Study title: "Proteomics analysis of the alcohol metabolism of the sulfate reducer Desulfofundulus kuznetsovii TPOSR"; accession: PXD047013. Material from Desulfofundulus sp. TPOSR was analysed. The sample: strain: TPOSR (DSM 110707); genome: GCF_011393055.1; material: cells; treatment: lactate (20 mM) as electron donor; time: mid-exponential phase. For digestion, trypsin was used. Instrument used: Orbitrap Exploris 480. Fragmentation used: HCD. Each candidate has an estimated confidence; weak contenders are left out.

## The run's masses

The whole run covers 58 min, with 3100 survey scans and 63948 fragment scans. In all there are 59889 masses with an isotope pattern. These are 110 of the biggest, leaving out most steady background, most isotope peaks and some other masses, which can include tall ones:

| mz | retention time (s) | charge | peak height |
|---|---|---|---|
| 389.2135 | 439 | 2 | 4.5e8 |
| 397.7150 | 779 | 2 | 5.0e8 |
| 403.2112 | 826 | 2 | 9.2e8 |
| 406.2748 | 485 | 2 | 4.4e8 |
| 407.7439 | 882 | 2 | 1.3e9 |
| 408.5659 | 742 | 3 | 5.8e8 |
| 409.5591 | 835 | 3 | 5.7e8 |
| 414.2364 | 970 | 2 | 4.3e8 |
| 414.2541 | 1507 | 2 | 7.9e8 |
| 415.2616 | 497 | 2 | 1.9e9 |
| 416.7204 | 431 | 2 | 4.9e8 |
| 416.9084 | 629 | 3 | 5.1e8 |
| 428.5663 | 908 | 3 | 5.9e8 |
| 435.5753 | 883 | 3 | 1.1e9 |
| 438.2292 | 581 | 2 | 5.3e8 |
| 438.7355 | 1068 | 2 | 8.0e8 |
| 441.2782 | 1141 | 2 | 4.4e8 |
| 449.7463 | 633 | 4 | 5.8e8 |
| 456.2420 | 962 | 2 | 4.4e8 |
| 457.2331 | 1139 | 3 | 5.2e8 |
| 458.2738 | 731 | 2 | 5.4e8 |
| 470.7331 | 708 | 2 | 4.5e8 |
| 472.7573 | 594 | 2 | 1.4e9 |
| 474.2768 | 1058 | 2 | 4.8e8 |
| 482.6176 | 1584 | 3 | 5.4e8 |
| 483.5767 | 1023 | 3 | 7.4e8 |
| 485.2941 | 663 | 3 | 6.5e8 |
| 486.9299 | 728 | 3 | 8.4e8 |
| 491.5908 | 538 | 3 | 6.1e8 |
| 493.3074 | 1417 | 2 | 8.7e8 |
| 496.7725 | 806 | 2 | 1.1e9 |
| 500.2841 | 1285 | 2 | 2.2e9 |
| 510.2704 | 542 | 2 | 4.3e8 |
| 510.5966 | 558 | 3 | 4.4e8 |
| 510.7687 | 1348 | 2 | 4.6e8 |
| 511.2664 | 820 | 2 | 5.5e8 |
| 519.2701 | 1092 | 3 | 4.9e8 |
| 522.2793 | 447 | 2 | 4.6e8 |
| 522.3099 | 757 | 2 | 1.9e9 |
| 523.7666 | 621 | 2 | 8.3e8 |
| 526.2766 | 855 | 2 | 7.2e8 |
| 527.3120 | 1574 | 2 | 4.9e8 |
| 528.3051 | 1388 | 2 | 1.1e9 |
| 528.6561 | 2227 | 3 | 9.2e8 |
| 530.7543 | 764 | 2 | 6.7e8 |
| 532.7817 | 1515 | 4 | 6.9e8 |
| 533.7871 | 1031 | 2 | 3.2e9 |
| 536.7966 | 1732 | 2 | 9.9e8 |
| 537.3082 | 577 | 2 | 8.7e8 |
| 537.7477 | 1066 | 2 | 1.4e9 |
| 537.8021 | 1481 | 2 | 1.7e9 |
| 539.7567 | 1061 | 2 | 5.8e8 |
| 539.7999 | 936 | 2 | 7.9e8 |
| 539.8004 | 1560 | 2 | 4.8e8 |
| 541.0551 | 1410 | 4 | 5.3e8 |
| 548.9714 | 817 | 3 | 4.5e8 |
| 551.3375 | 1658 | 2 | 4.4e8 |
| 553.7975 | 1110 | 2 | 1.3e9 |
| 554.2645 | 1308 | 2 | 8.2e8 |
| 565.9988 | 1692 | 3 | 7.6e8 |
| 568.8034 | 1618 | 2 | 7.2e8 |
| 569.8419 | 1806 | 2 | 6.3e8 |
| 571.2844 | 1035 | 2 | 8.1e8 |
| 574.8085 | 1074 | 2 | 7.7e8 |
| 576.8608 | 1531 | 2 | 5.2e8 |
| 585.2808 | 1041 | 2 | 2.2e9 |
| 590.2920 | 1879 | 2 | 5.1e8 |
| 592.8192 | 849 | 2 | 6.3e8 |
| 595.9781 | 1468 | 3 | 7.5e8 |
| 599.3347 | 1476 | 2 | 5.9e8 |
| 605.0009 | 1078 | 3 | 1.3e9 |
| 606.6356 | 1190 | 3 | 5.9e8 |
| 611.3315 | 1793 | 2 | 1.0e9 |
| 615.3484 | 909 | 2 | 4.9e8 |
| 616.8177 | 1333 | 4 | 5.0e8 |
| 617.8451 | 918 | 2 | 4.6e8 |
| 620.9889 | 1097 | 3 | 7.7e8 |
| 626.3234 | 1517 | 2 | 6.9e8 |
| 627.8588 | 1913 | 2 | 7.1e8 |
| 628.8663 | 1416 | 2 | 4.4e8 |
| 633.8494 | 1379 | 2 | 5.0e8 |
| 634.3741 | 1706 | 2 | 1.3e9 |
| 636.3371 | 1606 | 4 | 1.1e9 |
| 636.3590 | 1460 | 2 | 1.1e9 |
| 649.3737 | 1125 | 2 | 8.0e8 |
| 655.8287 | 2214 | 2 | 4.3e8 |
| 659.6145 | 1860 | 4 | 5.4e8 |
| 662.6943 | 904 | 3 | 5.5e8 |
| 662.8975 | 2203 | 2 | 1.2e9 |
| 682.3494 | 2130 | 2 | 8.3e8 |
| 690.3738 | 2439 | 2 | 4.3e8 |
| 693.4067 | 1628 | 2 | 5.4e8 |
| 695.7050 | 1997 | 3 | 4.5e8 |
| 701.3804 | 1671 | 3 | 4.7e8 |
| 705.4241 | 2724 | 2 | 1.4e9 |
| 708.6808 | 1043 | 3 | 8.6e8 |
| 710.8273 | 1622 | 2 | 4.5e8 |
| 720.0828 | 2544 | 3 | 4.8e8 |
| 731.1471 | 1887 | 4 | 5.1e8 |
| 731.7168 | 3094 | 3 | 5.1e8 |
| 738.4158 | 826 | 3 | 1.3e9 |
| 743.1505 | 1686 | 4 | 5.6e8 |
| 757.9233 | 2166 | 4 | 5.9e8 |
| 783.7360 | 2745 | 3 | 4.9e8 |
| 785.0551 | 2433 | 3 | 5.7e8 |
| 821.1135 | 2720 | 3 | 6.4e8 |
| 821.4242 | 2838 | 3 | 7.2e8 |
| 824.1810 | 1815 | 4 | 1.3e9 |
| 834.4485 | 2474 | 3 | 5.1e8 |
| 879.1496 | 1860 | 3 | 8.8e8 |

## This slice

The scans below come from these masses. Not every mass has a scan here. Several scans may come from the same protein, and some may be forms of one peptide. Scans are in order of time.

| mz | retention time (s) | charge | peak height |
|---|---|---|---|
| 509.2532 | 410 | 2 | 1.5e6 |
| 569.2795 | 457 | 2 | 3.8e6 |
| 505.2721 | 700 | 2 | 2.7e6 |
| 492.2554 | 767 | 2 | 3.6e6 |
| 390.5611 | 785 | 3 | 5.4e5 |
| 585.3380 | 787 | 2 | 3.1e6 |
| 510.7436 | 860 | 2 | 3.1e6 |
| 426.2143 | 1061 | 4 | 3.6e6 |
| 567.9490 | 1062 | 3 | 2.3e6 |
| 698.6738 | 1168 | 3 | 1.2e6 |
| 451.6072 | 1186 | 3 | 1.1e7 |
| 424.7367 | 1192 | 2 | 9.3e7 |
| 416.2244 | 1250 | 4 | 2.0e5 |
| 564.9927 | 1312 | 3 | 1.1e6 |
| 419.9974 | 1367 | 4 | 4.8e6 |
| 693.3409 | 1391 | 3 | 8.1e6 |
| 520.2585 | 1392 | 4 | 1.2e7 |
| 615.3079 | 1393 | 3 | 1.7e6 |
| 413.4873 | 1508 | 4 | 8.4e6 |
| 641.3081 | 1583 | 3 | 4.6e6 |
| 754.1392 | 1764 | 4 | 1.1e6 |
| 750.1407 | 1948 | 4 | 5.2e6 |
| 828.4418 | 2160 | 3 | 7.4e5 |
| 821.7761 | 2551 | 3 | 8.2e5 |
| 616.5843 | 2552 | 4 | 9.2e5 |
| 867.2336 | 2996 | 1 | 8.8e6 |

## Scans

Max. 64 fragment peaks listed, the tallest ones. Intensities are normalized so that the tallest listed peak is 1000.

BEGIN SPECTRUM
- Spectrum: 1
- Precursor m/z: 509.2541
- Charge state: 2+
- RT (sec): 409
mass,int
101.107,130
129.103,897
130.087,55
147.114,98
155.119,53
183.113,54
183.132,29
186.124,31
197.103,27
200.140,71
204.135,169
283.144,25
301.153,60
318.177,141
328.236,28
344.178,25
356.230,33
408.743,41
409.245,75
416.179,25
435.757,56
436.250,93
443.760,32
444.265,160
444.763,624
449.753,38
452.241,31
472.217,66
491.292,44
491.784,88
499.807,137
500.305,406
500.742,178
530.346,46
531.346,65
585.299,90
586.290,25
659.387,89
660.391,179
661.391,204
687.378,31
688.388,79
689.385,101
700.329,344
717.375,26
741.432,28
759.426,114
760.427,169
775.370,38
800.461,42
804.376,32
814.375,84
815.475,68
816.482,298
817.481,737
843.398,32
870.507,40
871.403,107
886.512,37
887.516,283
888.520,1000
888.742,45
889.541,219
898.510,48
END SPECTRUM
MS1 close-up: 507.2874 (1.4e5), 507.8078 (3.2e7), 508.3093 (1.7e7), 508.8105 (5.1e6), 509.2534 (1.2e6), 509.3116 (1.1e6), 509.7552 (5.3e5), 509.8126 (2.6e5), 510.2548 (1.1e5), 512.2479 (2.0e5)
Sequence: GREELDNGK 0.99
Annotation: 147.114 (y1) | 204.135 (y2) | 318.177 (y3) | 804.376 (y7) | 472.217 (b4) | 585.299 (b5) | 700.329 (b6) | 814.375 (b7) | 871.403 (b8) | 129.103 (y1-18) | 130.087 (y1-17) | 186.124 (y2-18) | 301.153 (y3-17) | 416.179 (y4-17) | 197.103 (b2-17) | 843.398 (a8) | 500.742 (p-17^2) | 101.107 (immonium K)
Further peaks fit a co-eluting peptide: KAGVEINRK (2+), giving 200.140 (b2) | 356.230 (b4) | 530.346 (y4) | 659.387 (y5) | 815.475 (y7) | 886.512 (y8)

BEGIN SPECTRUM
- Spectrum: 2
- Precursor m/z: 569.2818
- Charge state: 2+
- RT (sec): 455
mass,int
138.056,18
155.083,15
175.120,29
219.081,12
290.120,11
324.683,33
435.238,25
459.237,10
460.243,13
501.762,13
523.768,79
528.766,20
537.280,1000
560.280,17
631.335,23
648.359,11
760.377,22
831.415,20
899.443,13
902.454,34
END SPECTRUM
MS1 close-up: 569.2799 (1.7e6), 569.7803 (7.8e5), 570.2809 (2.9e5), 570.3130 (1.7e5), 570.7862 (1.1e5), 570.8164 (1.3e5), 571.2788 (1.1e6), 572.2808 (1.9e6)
Sequence: AM[Oxidation]AAEGRPYR 0.99
Annotation: 175.120 (y1) | 435.238 (y3) | 648.359 (y5) | 324.683 (y5^2) | 460.243 (y8^2) | 219.081 (b2) | 290.120 (b3) | 631.335 (y5-17) | 760.377 (y6-17) | 831.415 (y7-17) | 902.454 (y8-17) | 155.083 (b2-64) | 899.443 (b9-64) | 537.280 (p-64^2) | 560.280 (p-18^2)

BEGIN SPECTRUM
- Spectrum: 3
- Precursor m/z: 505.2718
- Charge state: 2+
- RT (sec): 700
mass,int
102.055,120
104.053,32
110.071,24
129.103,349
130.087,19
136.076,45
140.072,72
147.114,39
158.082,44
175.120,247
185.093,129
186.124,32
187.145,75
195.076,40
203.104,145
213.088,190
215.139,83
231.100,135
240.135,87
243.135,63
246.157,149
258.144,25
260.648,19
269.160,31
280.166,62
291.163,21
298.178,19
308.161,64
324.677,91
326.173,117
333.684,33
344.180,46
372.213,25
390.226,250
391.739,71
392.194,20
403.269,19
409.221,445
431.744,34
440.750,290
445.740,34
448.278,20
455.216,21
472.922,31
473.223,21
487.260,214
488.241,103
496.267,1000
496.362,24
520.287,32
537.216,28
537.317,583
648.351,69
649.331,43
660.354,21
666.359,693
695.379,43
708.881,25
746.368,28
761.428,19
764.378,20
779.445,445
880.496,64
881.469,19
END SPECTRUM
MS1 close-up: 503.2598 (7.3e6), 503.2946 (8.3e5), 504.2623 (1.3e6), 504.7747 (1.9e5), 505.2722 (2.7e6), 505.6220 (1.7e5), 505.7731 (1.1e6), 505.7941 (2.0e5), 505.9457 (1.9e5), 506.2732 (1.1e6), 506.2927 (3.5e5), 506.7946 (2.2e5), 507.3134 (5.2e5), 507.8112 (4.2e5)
Sequence: ETLEKYAR 0.99
Annotation: 175.120 (y1) | 246.157 (y2) | 409.221 (y3) | 537.317 (y4) | 269.160 (y4^2) | 666.359 (y5) | 333.684 (y5^2) | 779.445 (y6) | 390.226 (y6^2) | 880.496 (y7) | 440.750 (y7^2) | 231.100 (b2) | 344.180 (b3) | 473.223 (b4) | 392.194 (y3-17) | 520.287 (y4-17) | 260.648 (y4-17^2) | 648.351 (y5-18) | 649.331 (y5-17) | 324.677 (y5-18^2) | 761.428 (y6-18) | 431.744 (y7-18^2) | 213.088 (b2-18) | 326.173 (b3-18) | 455.216 (b4-18) | 746.368 (b6-18) | 102.055 (a1) | 203.104 (a2) | 496.267 (p-18^2) | 187.145 (int(TL-28)) | 215.139 (int(TL)) | 240.135 (int(EK-18)) | 243.135 (int(LE)) | 258.144 (int(EK)) | 136.076 (immonium Y)

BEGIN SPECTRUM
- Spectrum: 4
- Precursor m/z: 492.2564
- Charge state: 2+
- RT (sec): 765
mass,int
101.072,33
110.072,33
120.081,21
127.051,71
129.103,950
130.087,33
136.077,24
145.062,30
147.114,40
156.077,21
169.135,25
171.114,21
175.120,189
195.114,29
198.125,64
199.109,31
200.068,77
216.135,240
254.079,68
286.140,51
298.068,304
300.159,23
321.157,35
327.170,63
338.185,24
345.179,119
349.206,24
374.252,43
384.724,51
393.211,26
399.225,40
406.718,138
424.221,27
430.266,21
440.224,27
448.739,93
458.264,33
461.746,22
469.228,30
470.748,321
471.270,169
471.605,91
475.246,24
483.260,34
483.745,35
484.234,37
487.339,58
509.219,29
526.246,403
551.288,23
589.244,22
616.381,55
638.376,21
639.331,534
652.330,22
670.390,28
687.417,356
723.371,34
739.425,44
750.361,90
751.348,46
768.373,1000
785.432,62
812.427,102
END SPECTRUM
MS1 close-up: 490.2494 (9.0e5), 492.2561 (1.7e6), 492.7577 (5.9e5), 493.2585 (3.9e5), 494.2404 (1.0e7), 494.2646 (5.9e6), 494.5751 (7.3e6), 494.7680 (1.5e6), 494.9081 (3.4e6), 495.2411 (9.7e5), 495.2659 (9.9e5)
Sequence: SKELGMYR 0.99
Annotation: 175.120 (y1) | 338.185 (y2) | 469.228 (y3) | 526.246 (y4) | 639.331 (y5) | 768.373 (y6) | 448.739 (y7^2) | 216.135 (b2) | 345.179 (b3) | 458.264 (b4) | 321.157 (y2-17) | 509.219 (y4-17) | 750.361 (y6-18) | 751.348 (y6-17) | 440.224 (y7-17^2) | 198.125 (b2-18) | 199.109 (b2-17) | 327.170 (b3-18) | 430.266 (a4) | 483.745 (p-17^2) | 171.114 (int(LG)) | 300.159 (int(ELG)) | 136.077 (immonium Y)

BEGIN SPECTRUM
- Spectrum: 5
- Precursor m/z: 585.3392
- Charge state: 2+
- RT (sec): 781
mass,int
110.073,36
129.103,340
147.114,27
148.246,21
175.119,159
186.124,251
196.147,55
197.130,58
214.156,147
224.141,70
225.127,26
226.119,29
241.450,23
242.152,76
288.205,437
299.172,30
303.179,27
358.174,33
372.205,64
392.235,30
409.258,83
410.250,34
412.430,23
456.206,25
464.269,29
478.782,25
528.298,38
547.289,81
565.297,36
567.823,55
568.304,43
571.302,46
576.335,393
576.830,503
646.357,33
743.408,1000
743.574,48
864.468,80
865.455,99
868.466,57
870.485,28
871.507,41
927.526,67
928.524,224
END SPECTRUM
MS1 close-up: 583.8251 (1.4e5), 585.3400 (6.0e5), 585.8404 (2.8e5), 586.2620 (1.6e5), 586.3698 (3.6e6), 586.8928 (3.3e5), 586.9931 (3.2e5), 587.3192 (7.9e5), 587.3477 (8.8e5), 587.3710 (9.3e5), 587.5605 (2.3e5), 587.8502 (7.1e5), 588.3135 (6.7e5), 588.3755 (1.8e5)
Sequence: QLGKPVGSDLR 0.99
Annotation: 175.119 (y1) | 288.205 (y2) | 547.289 (y5) | 646.357 (y6) | 743.408 (y7) | 372.205 (y7^2) | 871.507 (y8) | 928.524 (y9) | 242.152 (b2) | 299.172 (b3) | 224.141 (b2-18) | 225.127 (b2-17) | 409.258 (b4-18) | 864.468 (b9-18) | 865.455 (b9-17) | 214.156 (a2) | 576.335 (p-18^2) | 576.830 (p-17^2) | 186.124 (int(GK)) | 197.130 (int(PV))

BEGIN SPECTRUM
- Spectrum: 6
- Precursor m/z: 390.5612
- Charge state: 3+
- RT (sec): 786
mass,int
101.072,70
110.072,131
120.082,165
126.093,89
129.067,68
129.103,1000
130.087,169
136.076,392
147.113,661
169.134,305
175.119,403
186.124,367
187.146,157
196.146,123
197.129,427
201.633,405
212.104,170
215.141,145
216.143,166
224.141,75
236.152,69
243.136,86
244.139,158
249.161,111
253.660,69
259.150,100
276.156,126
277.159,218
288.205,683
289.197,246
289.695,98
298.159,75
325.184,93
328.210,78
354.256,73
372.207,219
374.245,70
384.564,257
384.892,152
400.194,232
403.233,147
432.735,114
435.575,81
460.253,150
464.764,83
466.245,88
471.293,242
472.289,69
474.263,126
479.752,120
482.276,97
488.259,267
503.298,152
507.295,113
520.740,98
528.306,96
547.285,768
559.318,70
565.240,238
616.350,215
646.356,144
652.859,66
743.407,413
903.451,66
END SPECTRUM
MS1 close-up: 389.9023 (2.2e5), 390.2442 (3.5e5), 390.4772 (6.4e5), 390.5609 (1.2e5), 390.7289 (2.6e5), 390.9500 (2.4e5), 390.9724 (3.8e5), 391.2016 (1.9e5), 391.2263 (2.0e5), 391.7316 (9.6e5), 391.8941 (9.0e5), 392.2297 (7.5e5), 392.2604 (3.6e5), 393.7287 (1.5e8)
The same neutral mass as scan 5, in a different charge state and at about the same time. The peaks in common include scan 5's y1, y2, y5, y6, y7 and y7^2.
Sequence: QLGKPVGSDLR 0.98
Annotation: 175.119 (y1) | 288.205 (y2) | 403.233 (y3) | 547.285 (y5) | 646.356 (y6) | 743.407 (y7) | 372.207 (y7^2) | 464.764 (y9^2) | 224.141 (b2-18) | 507.295 (b5-17) | 253.660 (b5-18^2) | 432.735 (b9-18^2) | 101.072 (a1)

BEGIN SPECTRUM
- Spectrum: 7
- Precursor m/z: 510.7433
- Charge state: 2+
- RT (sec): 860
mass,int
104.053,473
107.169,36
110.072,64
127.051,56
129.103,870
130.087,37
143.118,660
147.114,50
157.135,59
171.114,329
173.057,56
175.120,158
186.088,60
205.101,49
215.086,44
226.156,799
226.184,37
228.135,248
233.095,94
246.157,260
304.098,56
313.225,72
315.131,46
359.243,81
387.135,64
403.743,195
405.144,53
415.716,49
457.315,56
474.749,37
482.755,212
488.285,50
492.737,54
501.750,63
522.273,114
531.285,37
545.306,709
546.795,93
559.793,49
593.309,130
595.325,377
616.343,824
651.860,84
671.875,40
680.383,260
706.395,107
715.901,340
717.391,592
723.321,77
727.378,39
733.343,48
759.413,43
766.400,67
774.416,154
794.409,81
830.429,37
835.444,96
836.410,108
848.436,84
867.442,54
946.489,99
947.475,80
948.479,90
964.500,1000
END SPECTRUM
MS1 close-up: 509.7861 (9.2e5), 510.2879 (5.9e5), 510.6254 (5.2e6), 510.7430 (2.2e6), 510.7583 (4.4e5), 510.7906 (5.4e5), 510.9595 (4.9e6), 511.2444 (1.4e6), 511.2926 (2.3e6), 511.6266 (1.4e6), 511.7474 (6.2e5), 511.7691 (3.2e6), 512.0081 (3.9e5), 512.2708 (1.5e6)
Sequence: GDMTAGEIAR 0.99
Annotation: 175.120 (y1) | 246.157 (y2) | 359.243 (y3) | 488.285 (y4) | 545.306 (y5) | 616.343 (y6) | 717.391 (y7) | 848.436 (y8) | 173.057 (b2) | 304.098 (b3) | 405.144 (b4) | 830.429 (y8-18) | 415.716 (y8-18^2) | 387.135 (b4-18) | 104.053 (immonium M)

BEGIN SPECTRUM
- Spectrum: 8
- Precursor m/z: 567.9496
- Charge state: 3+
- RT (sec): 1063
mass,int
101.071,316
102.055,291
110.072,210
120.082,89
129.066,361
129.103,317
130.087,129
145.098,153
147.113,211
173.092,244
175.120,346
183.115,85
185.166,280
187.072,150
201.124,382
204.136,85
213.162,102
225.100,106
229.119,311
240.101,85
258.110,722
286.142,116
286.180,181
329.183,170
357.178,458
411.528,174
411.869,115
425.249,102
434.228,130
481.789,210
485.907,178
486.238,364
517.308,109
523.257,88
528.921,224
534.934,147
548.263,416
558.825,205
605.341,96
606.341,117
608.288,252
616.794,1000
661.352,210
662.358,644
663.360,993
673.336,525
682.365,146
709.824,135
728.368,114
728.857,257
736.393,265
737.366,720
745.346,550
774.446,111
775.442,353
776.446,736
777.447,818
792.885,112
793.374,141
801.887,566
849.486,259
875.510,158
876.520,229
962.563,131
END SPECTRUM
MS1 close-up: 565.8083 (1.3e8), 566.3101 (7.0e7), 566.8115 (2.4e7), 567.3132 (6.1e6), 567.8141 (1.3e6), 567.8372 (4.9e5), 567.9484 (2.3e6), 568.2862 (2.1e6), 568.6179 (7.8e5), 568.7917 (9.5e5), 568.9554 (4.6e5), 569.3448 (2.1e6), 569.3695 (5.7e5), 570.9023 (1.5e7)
Sequence: VEQIHFEGMHYRR 0.99
Annotation: 175.120 (y1) | 548.263 (y8^2) | 616.794 (y9^2) | 673.336 (y10^2) | 737.366 (y11^2) | 801.887 (y12^2) | 229.119 (b2) | 357.178 (b3) | 728.857 (y11-17^2) | 792.885 (y12-18^2) | 793.374 (y12-17^2) | 201.124 (a2) | 329.183 (a3) | 101.071 (immonium Q) | 102.055 (immonium E) | 110.072 (immonium H) | 120.082 (immonium F)

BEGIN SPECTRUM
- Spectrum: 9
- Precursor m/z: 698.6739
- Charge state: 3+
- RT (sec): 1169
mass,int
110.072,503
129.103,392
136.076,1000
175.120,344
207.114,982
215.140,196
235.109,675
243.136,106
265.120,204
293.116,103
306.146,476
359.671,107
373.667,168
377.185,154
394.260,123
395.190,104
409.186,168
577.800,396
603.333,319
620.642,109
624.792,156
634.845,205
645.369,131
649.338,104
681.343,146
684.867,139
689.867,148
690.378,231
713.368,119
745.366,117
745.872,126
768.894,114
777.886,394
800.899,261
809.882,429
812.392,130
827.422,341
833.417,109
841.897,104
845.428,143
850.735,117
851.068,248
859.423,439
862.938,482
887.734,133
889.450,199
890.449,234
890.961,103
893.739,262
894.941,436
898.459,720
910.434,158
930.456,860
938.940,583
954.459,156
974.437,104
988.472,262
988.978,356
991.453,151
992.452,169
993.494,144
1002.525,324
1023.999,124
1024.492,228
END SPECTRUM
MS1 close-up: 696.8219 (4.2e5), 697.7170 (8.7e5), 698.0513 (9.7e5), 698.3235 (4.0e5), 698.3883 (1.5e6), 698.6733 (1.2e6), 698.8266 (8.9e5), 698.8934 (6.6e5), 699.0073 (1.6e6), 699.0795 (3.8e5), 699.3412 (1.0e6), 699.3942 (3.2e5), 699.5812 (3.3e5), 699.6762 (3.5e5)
Sequence: AYAAVEQIHFEGM[Oxidation]HYRR 0.99
Annotation: 175.120 (y1) | 624.792 (y9^2) | 681.343 (y10^2) | 745.366 (y11^2) | 809.882 (y12^2) | 859.423 (y13^2) | 894.941 (y14^2) | 930.456 (y15^2) | 620.642 (y15^3) | 235.109 (b2) | 306.146 (b3) | 377.185 (b4) | 649.338 (y10-64^2) | 713.368 (y11-64^2) | 777.886 (y12-64^2) | 827.422 (y13-64^2) | 862.938 (y14-64^2) | 898.459 (y15-64^2) | 207.114 (a2) | 110.072 (immonium H) | 136.076 (immonium Y) | 745.872 (y11^2 iso1)

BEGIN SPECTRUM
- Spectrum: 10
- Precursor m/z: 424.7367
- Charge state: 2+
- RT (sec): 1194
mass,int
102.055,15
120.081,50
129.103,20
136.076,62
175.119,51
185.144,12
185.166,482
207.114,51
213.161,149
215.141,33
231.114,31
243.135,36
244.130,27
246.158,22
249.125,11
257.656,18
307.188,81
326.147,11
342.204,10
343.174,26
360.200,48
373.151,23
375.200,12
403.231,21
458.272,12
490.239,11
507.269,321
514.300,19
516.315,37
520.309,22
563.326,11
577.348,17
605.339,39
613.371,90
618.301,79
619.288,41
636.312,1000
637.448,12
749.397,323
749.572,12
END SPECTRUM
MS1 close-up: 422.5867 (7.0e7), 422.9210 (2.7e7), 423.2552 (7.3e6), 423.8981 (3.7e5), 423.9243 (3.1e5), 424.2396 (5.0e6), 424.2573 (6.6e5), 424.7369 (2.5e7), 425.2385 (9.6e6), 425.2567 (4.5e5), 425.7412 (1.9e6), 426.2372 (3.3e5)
Sequence: VLEFNAR 0.99
Annotation: 175.119 (y1) | 246.158 (y2) | 360.200 (y3) | 507.269 (y4) | 636.312 (y5) | 749.397 (y6) | 375.200 (y6^2) | 213.161 (b2) | 342.204 (b3) | 343.174 (y3-17) | 490.239 (y4-17) | 618.301 (y5-18) | 619.288 (y5-17) | 185.166 (a2) | 215.141 (int(LE-28)) | 243.135 (int(LE)) | 102.055 (immonium E) | 120.081 (immonium F)

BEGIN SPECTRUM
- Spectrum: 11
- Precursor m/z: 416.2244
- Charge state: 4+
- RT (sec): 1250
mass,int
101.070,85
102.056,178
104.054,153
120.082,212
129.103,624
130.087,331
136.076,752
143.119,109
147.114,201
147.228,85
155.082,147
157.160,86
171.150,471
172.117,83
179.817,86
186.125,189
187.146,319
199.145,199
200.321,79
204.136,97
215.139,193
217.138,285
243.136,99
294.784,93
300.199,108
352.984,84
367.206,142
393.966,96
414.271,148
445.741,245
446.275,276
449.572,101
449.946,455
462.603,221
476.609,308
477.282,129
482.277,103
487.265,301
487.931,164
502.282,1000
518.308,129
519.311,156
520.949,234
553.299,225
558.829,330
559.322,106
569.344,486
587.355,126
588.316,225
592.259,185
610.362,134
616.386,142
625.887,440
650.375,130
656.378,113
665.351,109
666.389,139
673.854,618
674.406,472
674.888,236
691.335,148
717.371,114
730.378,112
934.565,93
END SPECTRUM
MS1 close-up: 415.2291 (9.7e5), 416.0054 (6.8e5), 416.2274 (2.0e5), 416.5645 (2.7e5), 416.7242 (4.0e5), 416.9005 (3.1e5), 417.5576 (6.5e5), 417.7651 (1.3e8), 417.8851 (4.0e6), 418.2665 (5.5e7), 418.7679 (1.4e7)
Sequence: no reliable match

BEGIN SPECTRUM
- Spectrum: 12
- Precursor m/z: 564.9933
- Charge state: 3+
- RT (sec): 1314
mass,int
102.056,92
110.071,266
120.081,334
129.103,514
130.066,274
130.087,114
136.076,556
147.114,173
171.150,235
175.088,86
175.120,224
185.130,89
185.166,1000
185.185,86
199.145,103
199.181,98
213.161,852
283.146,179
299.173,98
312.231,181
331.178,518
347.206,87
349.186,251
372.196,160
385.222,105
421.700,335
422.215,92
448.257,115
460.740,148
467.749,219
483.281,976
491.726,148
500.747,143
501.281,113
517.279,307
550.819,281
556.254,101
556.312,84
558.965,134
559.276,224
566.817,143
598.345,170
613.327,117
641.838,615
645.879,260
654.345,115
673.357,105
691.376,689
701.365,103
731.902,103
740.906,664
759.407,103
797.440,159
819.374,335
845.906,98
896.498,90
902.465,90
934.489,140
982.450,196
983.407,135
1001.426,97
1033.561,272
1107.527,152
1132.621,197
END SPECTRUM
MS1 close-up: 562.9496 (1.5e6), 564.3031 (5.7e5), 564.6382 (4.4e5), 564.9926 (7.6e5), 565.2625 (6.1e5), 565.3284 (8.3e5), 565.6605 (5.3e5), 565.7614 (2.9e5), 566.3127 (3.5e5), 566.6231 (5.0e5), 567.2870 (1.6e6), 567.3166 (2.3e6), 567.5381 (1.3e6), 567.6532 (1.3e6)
Sequence: VLVVGGGGREHALVW[Oxidation]K 0.90
Annotation: 147.114 (y1) | 349.186 (y2) | 448.257 (y3) | 385.222 (y6^2) | 556.312 (y9^2) | 613.327 (y11^2) | 641.838 (y12^2) | 691.376 (y13^2) | 740.906 (y14^2) | 797.440 (y15^2) | 213.161 (b2) | 312.231 (b3) | 1132.621 (b12) | 566.817 (b12^2) | 129.103 (y1-18) | 130.087 (y1-17) | 331.178 (y2-18) | 731.902 (y14-18^2) | 185.166 (a2) | 102.056 (immonium E) | 110.071 (immonium H)

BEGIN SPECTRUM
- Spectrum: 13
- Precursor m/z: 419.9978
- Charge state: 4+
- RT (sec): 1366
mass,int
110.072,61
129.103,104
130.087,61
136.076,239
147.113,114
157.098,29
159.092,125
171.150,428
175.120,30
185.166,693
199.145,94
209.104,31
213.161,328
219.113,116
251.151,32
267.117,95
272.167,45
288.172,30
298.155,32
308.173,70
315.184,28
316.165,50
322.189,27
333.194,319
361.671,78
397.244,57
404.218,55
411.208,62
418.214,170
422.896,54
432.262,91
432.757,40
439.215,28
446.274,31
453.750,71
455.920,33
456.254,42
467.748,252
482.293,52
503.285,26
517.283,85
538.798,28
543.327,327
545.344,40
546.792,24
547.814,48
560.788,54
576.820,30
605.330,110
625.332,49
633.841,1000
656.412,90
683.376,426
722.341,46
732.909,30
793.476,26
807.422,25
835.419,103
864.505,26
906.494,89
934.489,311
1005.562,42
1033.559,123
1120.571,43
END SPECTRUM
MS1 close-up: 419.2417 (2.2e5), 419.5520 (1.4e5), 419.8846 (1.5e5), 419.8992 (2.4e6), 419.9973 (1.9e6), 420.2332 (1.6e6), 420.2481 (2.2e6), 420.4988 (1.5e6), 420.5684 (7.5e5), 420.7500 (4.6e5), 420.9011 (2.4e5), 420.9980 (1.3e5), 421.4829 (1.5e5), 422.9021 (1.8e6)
Relative to scan 12, the neutral mass is about 16.00 Da lighter. Recurring here: scan 12's b2 and y1. Moved by the same mass, divided by the ion's charge: that scan's y2 to 333.194, y3 to 432.262, y11^2 to 605.330, y12^2 to 633.841, y13^2 to 683.376.
Sequence: VLVVGGGGREHALVWK 0.99
Annotation: 147.113 (y1) | 333.194 (y2) | 432.262 (y3) | 545.344 (y4) | 576.820 (y10^2) | 605.330 (y11^2) | 633.841 (y12^2) | 422.896 (y12^3) | 683.376 (y13^2) | 455.920 (y13^3) | 732.909 (y14^2) | 213.161 (b2) | 129.103 (y1-18) | 130.087 (y1-17) | 315.184 (y2-18) | 316.165 (y2-17) | 625.332 (y12-17^2) | 185.166 (a2) | 157.098 (int(VG)) | 171.150 (int(VV-28)) | 199.145 (int(VV)) | 209.104 (int(HA)) | 322.189 (int(HAL)) | 110.072 (immonium H) | 159.092 (immonium W) | 456.254 (y13^3 iso1)

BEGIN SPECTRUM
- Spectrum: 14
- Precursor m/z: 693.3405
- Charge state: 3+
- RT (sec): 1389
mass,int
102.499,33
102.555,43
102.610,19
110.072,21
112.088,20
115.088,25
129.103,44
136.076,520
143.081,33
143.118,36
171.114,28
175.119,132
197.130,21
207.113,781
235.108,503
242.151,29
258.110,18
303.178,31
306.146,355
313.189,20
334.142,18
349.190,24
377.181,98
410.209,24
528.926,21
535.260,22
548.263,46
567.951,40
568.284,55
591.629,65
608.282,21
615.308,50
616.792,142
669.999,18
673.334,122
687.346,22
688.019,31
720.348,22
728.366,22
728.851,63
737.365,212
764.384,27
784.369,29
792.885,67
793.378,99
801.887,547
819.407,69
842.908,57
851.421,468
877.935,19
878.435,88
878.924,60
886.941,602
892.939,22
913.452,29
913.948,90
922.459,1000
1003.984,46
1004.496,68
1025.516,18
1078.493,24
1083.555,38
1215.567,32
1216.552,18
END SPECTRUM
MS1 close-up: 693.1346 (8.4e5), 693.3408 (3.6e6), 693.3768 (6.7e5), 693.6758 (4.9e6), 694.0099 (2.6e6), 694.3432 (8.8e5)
Relative to scan 9, this peptide measures about 16.00 Da lighter. Recurring here: that scan's b2, b3, b4 and y1. Moved by the same mass, divided by the ion's charge: that scan's y9^2 to 616.792, y10^2 to 673.334, y11^2 to 737.365, y12^2 to 801.887, y13^2 to 851.421.
Sequence: AYAAVEQIHFEGMHYRR 0.99
Annotation: 175.119 (y1) | 819.407 (y6) | 410.209 (y6^2) | 548.263 (y8^2) | 616.792 (y9^2) | 673.334 (y10^2) | 737.365 (y11^2) | 801.887 (y12^2) | 851.421 (y13^2) | 886.941 (y14^2) | 591.629 (y14^3) | 922.459 (y15^2) | 615.308 (y15^3) | 1003.984 (y16^2) | 235.108 (b2) | 306.146 (b3) | 377.181 (b4) | 1078.493 (y8-17) | 608.282 (y9-17^2) | 728.366 (y11-18^2) | 728.851 (y11-17^2) | 792.885 (y12-18^2) | 793.378 (y12-17^2) | 842.908 (y13-17^2) | 877.935 (y14-18^2) | 913.452 (y15-18^2) | 913.948 (y15-17^2) | 207.113 (a2) | 349.190 (a4) | 115.088 (int(AA-28)) | 143.081 (int(AA)) | 143.118 (int(AV-28)) | 171.114 (int(AV)) | 242.151 (int(QI)) | 258.110 (int(EQ)) | 334.142 (int(FEG)) | 110.072 (immonium H) | 112.088 (immonium R-17) | 136.076 (immonium Y)

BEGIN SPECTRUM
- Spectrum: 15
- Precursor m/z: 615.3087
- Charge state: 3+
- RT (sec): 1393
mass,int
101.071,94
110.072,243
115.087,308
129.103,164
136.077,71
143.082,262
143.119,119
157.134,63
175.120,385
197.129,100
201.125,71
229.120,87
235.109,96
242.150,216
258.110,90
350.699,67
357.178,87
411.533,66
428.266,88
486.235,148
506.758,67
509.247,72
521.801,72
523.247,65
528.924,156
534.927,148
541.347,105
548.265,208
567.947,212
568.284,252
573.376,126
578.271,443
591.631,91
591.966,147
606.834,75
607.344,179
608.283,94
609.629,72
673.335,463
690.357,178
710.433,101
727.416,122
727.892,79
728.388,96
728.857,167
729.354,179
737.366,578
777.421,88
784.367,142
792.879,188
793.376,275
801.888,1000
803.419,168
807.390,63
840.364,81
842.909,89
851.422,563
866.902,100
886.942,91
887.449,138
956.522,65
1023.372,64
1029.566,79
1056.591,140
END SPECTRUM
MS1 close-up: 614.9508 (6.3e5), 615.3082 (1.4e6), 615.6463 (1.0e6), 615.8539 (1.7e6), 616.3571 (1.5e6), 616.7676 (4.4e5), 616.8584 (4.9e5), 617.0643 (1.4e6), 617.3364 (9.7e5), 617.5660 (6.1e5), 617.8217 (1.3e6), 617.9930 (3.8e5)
Against scan 8, this peptide measures about 142.08 Da heavier. Shared peaks include scan 8's y1, y8^2, y10^2, y11^2 and y12^2.
Sequence: AAVEQIHFEGMHYRR 0.99
Annotation: 175.120 (y1) | 548.265 (y8^2) | 673.335 (y10^2) | 737.366 (y11^2) | 801.888 (y12^2) | 534.927 (y12^3) | 851.422 (y13^2) | 567.947 (y13^3) | 886.942 (y14^2) | 591.631 (y14^3) | 143.082 (b2) | 242.150 (b3) | 608.283 (y9-17^2) | 728.857 (y11-17^2) | 792.879 (y12-18^2) | 793.376 (y12-17^2) | 842.909 (y13-17^2) | 115.087 (a2) | 609.629 (p-17^3) | 201.125 (int(VE-28)) | 229.120 (int(VE)) | 258.110 (int(EQ)) | 357.178 (int(VEQ)) | 101.071 (immonium Q) | 110.072 (immonium H) | 136.077 (immonium Y) | 568.284 (y13^3 iso1) | 591.966 (y14^3 iso1) | 729.354 (y11-17^2 iso1) | 887.449 (y14^2 iso1)

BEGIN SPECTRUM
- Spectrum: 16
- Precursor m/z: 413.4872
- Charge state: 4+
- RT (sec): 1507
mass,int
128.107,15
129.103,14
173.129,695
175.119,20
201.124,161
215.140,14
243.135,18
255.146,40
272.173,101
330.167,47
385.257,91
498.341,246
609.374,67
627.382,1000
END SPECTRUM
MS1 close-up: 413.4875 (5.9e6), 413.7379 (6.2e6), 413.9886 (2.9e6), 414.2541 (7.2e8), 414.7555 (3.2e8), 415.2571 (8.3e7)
Sequence: LLSSGPGGGLAEINLPR 0.60
Annotation: 175.119 (y1) | 272.173 (y2) | 385.257 (y3) | 255.146 (y2-17)

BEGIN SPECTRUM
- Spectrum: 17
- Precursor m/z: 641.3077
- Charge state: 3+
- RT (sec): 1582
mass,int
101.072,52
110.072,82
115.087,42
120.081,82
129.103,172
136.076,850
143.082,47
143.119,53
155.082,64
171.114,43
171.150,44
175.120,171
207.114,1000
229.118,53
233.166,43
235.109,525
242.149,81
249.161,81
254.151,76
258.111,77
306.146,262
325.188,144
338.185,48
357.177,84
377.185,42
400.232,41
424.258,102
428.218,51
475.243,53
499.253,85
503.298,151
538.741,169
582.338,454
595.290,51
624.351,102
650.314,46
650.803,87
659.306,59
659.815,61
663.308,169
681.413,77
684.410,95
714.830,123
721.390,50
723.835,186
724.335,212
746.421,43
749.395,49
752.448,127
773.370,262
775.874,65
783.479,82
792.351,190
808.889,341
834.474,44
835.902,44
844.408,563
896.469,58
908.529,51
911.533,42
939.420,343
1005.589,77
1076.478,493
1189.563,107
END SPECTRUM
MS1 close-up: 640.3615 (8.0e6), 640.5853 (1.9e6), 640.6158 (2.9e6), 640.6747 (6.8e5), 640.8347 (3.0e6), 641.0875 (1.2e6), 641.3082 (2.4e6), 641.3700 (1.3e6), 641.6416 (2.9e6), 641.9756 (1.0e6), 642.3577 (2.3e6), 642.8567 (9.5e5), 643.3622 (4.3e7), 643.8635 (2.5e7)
Against scan 14, the neutral mass is about 156.10 Da lighter. Shared peaks include that scan's b2, b3, b4 and y1. Shifted by that mass, divided by the ion's charge: that scan's y6 to 663.308 (y5 here), y9^2 to 538.741 (y8^2 here), y10^2 to 595.290 (y9^2 here), y12^2 to 723.835 (y11^2 here), y13^2 to 773.370 (y12^2 here).
Sequence: AYAAVEQIHFEGMHYR 0.99
Annotation: 175.120 (y1) | 338.185 (y2) | 475.243 (y3) | 663.308 (y5) | 792.351 (y6) | 939.420 (y7) | 1076.478 (y8) | 538.741 (y8^2) | 1189.563 (y9) | 595.290 (y9^2) | 723.835 (y11^2) | 773.370 (y12^2) | 808.889 (y13^2) | 844.408 (y14^2) | 235.109 (b2) | 306.146 (b3) | 377.185 (b4) | 724.335 (b13^2) | 650.803 (y10-17^2) | 714.830 (y11-18^2) | 835.902 (y14-17^2) | 207.114 (a2) | 115.087 (int(AA-28)) | 143.082 (int(AA)) | 143.119 (int(AV-28)) | 171.114 (int(AV)) | 229.118 (int(VE)) | 242.149 (int(QI)) | 258.111 (int(EQ)) | 357.177 (int(VEQ)) | 428.218 (int(AVEQ)) | 101.072 (immonium Q) | 110.072 (immonium H) | 120.081 (immonium F) | 136.076 (immonium Y)

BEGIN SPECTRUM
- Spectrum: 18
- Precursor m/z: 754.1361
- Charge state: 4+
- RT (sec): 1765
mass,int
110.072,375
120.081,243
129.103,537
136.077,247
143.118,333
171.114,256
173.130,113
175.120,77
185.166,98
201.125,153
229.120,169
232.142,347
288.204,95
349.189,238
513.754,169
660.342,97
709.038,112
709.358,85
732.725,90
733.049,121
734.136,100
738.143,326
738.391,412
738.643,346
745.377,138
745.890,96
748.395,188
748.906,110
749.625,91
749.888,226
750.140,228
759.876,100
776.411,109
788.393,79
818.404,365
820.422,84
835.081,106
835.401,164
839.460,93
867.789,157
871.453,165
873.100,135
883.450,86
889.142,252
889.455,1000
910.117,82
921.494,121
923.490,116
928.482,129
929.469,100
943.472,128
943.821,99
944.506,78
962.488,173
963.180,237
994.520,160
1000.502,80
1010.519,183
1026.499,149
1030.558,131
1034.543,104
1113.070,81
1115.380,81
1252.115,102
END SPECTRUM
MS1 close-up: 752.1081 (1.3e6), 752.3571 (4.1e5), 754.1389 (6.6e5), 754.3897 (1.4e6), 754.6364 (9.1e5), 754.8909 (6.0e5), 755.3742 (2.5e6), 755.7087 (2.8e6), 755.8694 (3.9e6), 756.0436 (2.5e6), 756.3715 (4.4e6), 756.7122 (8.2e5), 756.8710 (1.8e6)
Sequence: KGYPISGLDRVPPDVM[Oxidation]VFHAGTALEDGR 0.90
Annotation: 175.120 (y1) | 232.142 (y2) | 660.342 (y6) | 818.404 (y8) | 1026.499 (y10) | 513.754 (y10^2) | 759.876 (y14^2) | 943.472 (y26^3) | 962.488 (y27^3) | 349.189 (b3) | 748.395 (b14^2) | 871.453 (b16^2) | 994.520 (b18^2) | 709.038 (b19^3) | 732.725 (b20^3) | 738.143 (p-64^4) | 749.888 (p-17^4) | 143.118 (int(GL-28)) | 171.114 (int(GL)) | 173.130 (int(IS-28)) | 201.125 (int(IS)) | 229.120 (int(LD)) | 110.072 (immonium H) | 120.081 (immonium F) | 136.077 (immonium Y) | 738.391 (p-64^4 iso1) | 738.643 (p-64^4 iso2) | 750.140 (p-17^4 iso1)

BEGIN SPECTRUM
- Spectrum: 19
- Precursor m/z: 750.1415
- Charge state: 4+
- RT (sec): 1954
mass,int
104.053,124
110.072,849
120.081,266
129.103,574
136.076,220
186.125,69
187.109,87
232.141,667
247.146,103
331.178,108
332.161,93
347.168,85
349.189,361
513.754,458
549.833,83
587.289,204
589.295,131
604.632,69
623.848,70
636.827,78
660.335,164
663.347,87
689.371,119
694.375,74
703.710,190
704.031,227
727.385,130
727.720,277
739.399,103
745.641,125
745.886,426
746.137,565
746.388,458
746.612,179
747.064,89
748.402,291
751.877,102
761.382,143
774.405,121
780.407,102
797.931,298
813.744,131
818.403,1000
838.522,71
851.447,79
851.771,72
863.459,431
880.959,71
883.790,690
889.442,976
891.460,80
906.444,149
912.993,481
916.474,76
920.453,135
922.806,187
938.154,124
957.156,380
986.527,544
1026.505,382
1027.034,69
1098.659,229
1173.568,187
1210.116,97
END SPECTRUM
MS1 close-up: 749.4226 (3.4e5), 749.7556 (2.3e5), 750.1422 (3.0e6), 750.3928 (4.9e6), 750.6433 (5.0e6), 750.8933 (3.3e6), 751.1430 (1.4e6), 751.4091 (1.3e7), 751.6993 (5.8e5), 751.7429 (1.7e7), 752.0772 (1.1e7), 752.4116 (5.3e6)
Compared with scan 18, this peptide measures about 15.98 Da lighter. Recurring here: that scan's b3, b14^2, y2, y6, y8, y10 and y10^2. Shifted by that mass, divided by the ion's charge: that scan's b16^2 to 863.459, b18^2 to 986.527, b19^3 to 703.710, b20^3 to 727.385, y14^2 to 751.877.
Sequence: KGYPISGLDRVPPDVMVFHAGTALEDGR 0.99
Annotation: 232.141 (y2) | 347.168 (y3) | 589.295 (y5) | 660.335 (y6) | 761.382 (y7) | 818.403 (y8) | 889.442 (y9) | 1026.505 (y10) | 513.754 (y10^2) | 1173.568 (y11) | 587.289 (y11^2) | 636.827 (y12^2) | 751.877 (y14^2) | 906.444 (y17^2) | 604.632 (y17^3) | 813.744 (y23^3) | 851.447 (y24^3) | 883.790 (y25^3) | 938.154 (y26^3) | 957.156 (y27^3) | 186.125 (b2) | 349.189 (b3) | 748.402 (b14^2) | 797.931 (b15^2) | 863.459 (b16^2) | 912.993 (b17^2) | 986.527 (b18^2) | 703.710 (b19^3) | 727.385 (b20^3) | 746.388 (b21^3) | 922.806 (b26^3) | 331.178 (b3-18) | 332.161 (b3-17) | 739.399 (b14-18^2) | 745.641 (p-18^4) | 745.886 (p-17^4) | 247.146 (int(VF)) | 104.053 (immonium M) | 110.072 (immonium H) | 120.081 (immonium F) | 136.076 (immonium Y) | 727.720 (b20^3 iso1) | 746.137 (p-17^4 iso1)

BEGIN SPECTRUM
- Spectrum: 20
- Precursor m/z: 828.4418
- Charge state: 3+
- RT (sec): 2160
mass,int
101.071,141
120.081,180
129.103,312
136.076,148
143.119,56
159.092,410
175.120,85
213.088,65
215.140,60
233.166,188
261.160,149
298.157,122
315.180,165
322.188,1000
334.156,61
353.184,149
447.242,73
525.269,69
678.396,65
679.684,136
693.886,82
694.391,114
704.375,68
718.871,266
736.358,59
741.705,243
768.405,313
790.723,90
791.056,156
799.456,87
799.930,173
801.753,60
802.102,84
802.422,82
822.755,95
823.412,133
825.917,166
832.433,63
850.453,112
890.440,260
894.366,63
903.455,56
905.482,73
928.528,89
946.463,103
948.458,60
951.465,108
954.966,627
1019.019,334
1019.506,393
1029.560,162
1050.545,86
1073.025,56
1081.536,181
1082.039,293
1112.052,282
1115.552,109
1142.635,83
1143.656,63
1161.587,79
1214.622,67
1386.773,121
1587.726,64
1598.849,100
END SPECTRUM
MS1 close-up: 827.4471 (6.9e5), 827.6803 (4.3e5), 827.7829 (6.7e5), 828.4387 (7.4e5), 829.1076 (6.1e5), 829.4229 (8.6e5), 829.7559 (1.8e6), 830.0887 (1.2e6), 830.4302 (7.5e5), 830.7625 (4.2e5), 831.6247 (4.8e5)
Sequence: ELQATLQTPDPFLTETSTHLLK 0.90
Annotation: 1029.560 (y9) | 1142.635 (y10) | 1386.773 (y12) | 693.886 (y12^2) | 1598.849 (y14) | 799.930 (y14^2) | 850.453 (y15^2) | 129.103 (y1-18) | 905.482 (y16-18^2) | 353.184 (b3-18) | 525.269 (b5-18) | 215.140 (a2) | 822.755 (p-17^3) | 101.071 (immonium Q) | 120.081 (immonium F) | 694.391 (y12^2 iso1)

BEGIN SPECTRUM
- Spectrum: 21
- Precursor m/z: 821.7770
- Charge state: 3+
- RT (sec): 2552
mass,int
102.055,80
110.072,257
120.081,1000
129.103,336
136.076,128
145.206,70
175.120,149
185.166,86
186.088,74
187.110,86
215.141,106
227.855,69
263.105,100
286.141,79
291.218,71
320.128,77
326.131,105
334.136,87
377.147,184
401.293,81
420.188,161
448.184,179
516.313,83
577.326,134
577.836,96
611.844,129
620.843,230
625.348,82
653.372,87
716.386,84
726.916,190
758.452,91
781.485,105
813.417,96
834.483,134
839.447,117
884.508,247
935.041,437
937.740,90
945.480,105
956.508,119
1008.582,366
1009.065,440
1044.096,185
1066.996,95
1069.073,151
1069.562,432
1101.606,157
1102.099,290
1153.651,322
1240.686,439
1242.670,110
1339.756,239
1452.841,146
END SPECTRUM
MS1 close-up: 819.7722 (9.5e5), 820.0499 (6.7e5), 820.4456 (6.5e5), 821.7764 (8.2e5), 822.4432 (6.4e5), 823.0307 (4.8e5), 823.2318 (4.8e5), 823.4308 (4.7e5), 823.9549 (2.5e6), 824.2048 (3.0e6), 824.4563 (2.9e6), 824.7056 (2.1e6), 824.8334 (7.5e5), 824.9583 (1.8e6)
Sequence: GGFDAFTTTLLVSPFQKHDLIR 0.99
Annotation: 175.120 (y1) | 401.293 (y3) | 516.313 (y4) | 653.372 (y5) | 1153.651 (y9) | 577.326 (y9^2) | 1240.686 (y10) | 620.843 (y10^2) | 1339.756 (y11) | 1452.841 (y12) | 726.916 (y12^2) | 884.508 (y15^2) | 935.041 (y16^2) | 1008.582 (y17^2) | 1044.096 (y18^2) | 1101.606 (y19^2) | 377.147 (b4) | 448.184 (b5) | 611.844 (y10-18^2) | 420.188 (a5) | 187.110 (int(VS)) | 215.141 (int(TL)) | 263.105 (int(FD)) | 320.128 (int(GFD)) | 110.072 (immonium H) | 120.081 (immonium F) | 1102.099 (y19^2 iso1)

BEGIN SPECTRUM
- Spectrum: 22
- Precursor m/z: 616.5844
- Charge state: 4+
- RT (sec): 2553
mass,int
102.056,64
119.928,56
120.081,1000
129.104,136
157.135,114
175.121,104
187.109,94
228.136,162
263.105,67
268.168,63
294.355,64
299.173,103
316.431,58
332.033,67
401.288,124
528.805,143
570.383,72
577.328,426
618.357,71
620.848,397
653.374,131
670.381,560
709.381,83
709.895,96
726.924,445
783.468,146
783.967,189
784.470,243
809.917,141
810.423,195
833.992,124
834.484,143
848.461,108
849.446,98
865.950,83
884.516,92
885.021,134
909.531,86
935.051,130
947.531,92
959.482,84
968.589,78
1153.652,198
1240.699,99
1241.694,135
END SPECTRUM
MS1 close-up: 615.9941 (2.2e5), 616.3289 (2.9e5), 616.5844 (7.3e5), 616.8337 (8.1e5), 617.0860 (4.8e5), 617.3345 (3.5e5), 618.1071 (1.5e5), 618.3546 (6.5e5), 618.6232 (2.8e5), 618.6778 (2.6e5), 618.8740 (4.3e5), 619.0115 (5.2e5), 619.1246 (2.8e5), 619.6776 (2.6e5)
The same neutral mass as scan 21, in a different charge state and at about the same time. Recurring here: scan 21's y3, y5, y9, y9^2, y10, y10^2, y12^2 and y15^2.
Sequence: GGFDAFTTTLLVSPFQKHDLIR 0.99
Annotation: 175.121 (y1) | 401.288 (y3) | 653.374 (y5) | 909.531 (y7) | 528.805 (y8^2) | 1153.652 (y9) | 577.328 (y9^2) | 1240.699 (y10) | 620.848 (y10^2) | 670.381 (y11^2) | 726.924 (y12^2) | 783.468 (y13^2) | 833.992 (y14^2) | 884.516 (y15^2) | 187.109 (int(VS)) | 263.105 (int(FD)) | 120.081 (immonium F) | 783.967 (y13^2 iso1) | 784.470 (y13^2 iso2) | 885.021 (y15^2 iso1) | 1241.694 (y10 iso1)

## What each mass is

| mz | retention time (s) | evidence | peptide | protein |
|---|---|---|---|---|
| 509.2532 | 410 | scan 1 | GREELDNGK | Transcriptional regulator, ArsR family (A0A1M6GSE6) |
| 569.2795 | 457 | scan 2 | AM[Oxidation]AAEGRPYR | purD |
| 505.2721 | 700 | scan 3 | ETLEKYAR | a variant or close relative of queH |
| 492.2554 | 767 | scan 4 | SKELGMYR | queH |
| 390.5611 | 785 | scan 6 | QLGKPVGSDLR | Heptaprenyl diphosphate synthase (A0A1M6L6U7) |
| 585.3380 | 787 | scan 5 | QLGKPVGSDLR | Heptaprenyl diphosphate synthase (A0A1M6L6U7) |
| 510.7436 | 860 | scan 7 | GDMTAGEIAR | Transcriptional regulator, ArsR family (A0A1M6GSE6) |
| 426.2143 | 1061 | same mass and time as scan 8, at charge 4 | VEQIHFEGMHYRR | purD |
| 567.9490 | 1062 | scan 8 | VEQIHFEGMHYRR | purD |
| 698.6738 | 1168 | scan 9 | AYAAVEQIHFEGM[Oxidation]HYRR | purD |
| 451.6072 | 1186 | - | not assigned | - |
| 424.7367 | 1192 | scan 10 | VLEFNAR | purD |
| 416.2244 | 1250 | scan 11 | not assigned | - |
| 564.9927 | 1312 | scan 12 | VLVVGGGGREHALVW[Oxidation]K | purD |
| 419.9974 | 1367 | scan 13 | VLVVGGGGREHALVWK | purD |
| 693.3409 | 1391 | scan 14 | AYAAVEQIHFEGMHYRR | purD |
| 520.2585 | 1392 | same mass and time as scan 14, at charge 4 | AYAAVEQIHFEGMHYRR | purD |
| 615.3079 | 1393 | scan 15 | AAVEQIHFEGMHYRR | purD |
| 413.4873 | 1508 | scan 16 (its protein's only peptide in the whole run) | LLSSGPGGGLAEINLPR (uncertain) | Aspartate ammonia-lyase (A0A6N7INV6), if the peptide is right (rests on one peptide) |
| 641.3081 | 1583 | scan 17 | AYAAVEQIHFEGMHYR | purD |
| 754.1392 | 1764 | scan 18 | KGYPISGLDRVPPDVM[Oxidation]VFHAGTALEDGR | purD |
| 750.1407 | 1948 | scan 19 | KGYPISGLDRVPPDVMVFHAGTALEDGR | purD |
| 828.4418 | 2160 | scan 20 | ELQATLQTPDPFLTETSTHLLK | Heptaprenyl diphosphate synthase (A0A1M6L6U7) |
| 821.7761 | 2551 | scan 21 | GGFDAFTTTLLVSPFQKHDLIR | queH |
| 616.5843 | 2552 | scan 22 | GGFDAFTTTLLVSPFQKHDLIR | queH |
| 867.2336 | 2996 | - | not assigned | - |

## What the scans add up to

- Scans 1 and 7: 2 peptides of Transcriptional regulator, ArsR family (SAMN02745219_01814, A0A1M6GSE6, Desulfofundulus thermosubterraneus). These scans cover residues 25-34 and 96-104 of its 104 residues.
- Scans 2, 8, 9, 10, 12, 13, 14, 15, 17, 18 and 19: 8 peptides of Phosphoribosylamine--glycine ligase (purD, A0A1M6IV04, Desulfofundulus thermosubterraneus). These scans cover residues 3-18, 256-265, 281-287, 344-371 and 396-412 of its 425 residues.
- Scans 3, 4, 21 and 22: 3 peptides of Epoxyqueuosine reductase QueH (queH, A0A6N7IUX1, Desulfofundulus thermobenzoicus) or of its close relatives.
- Scans 5, 6 and 20: 2 peptides of Heptaprenyl diphosphate synthase (SAMN02745219_03064, A0A1M6L6U7, Desulfofundulus thermosubterraneus). These scans cover residues 29-50 and 231-241 of its 331 residues.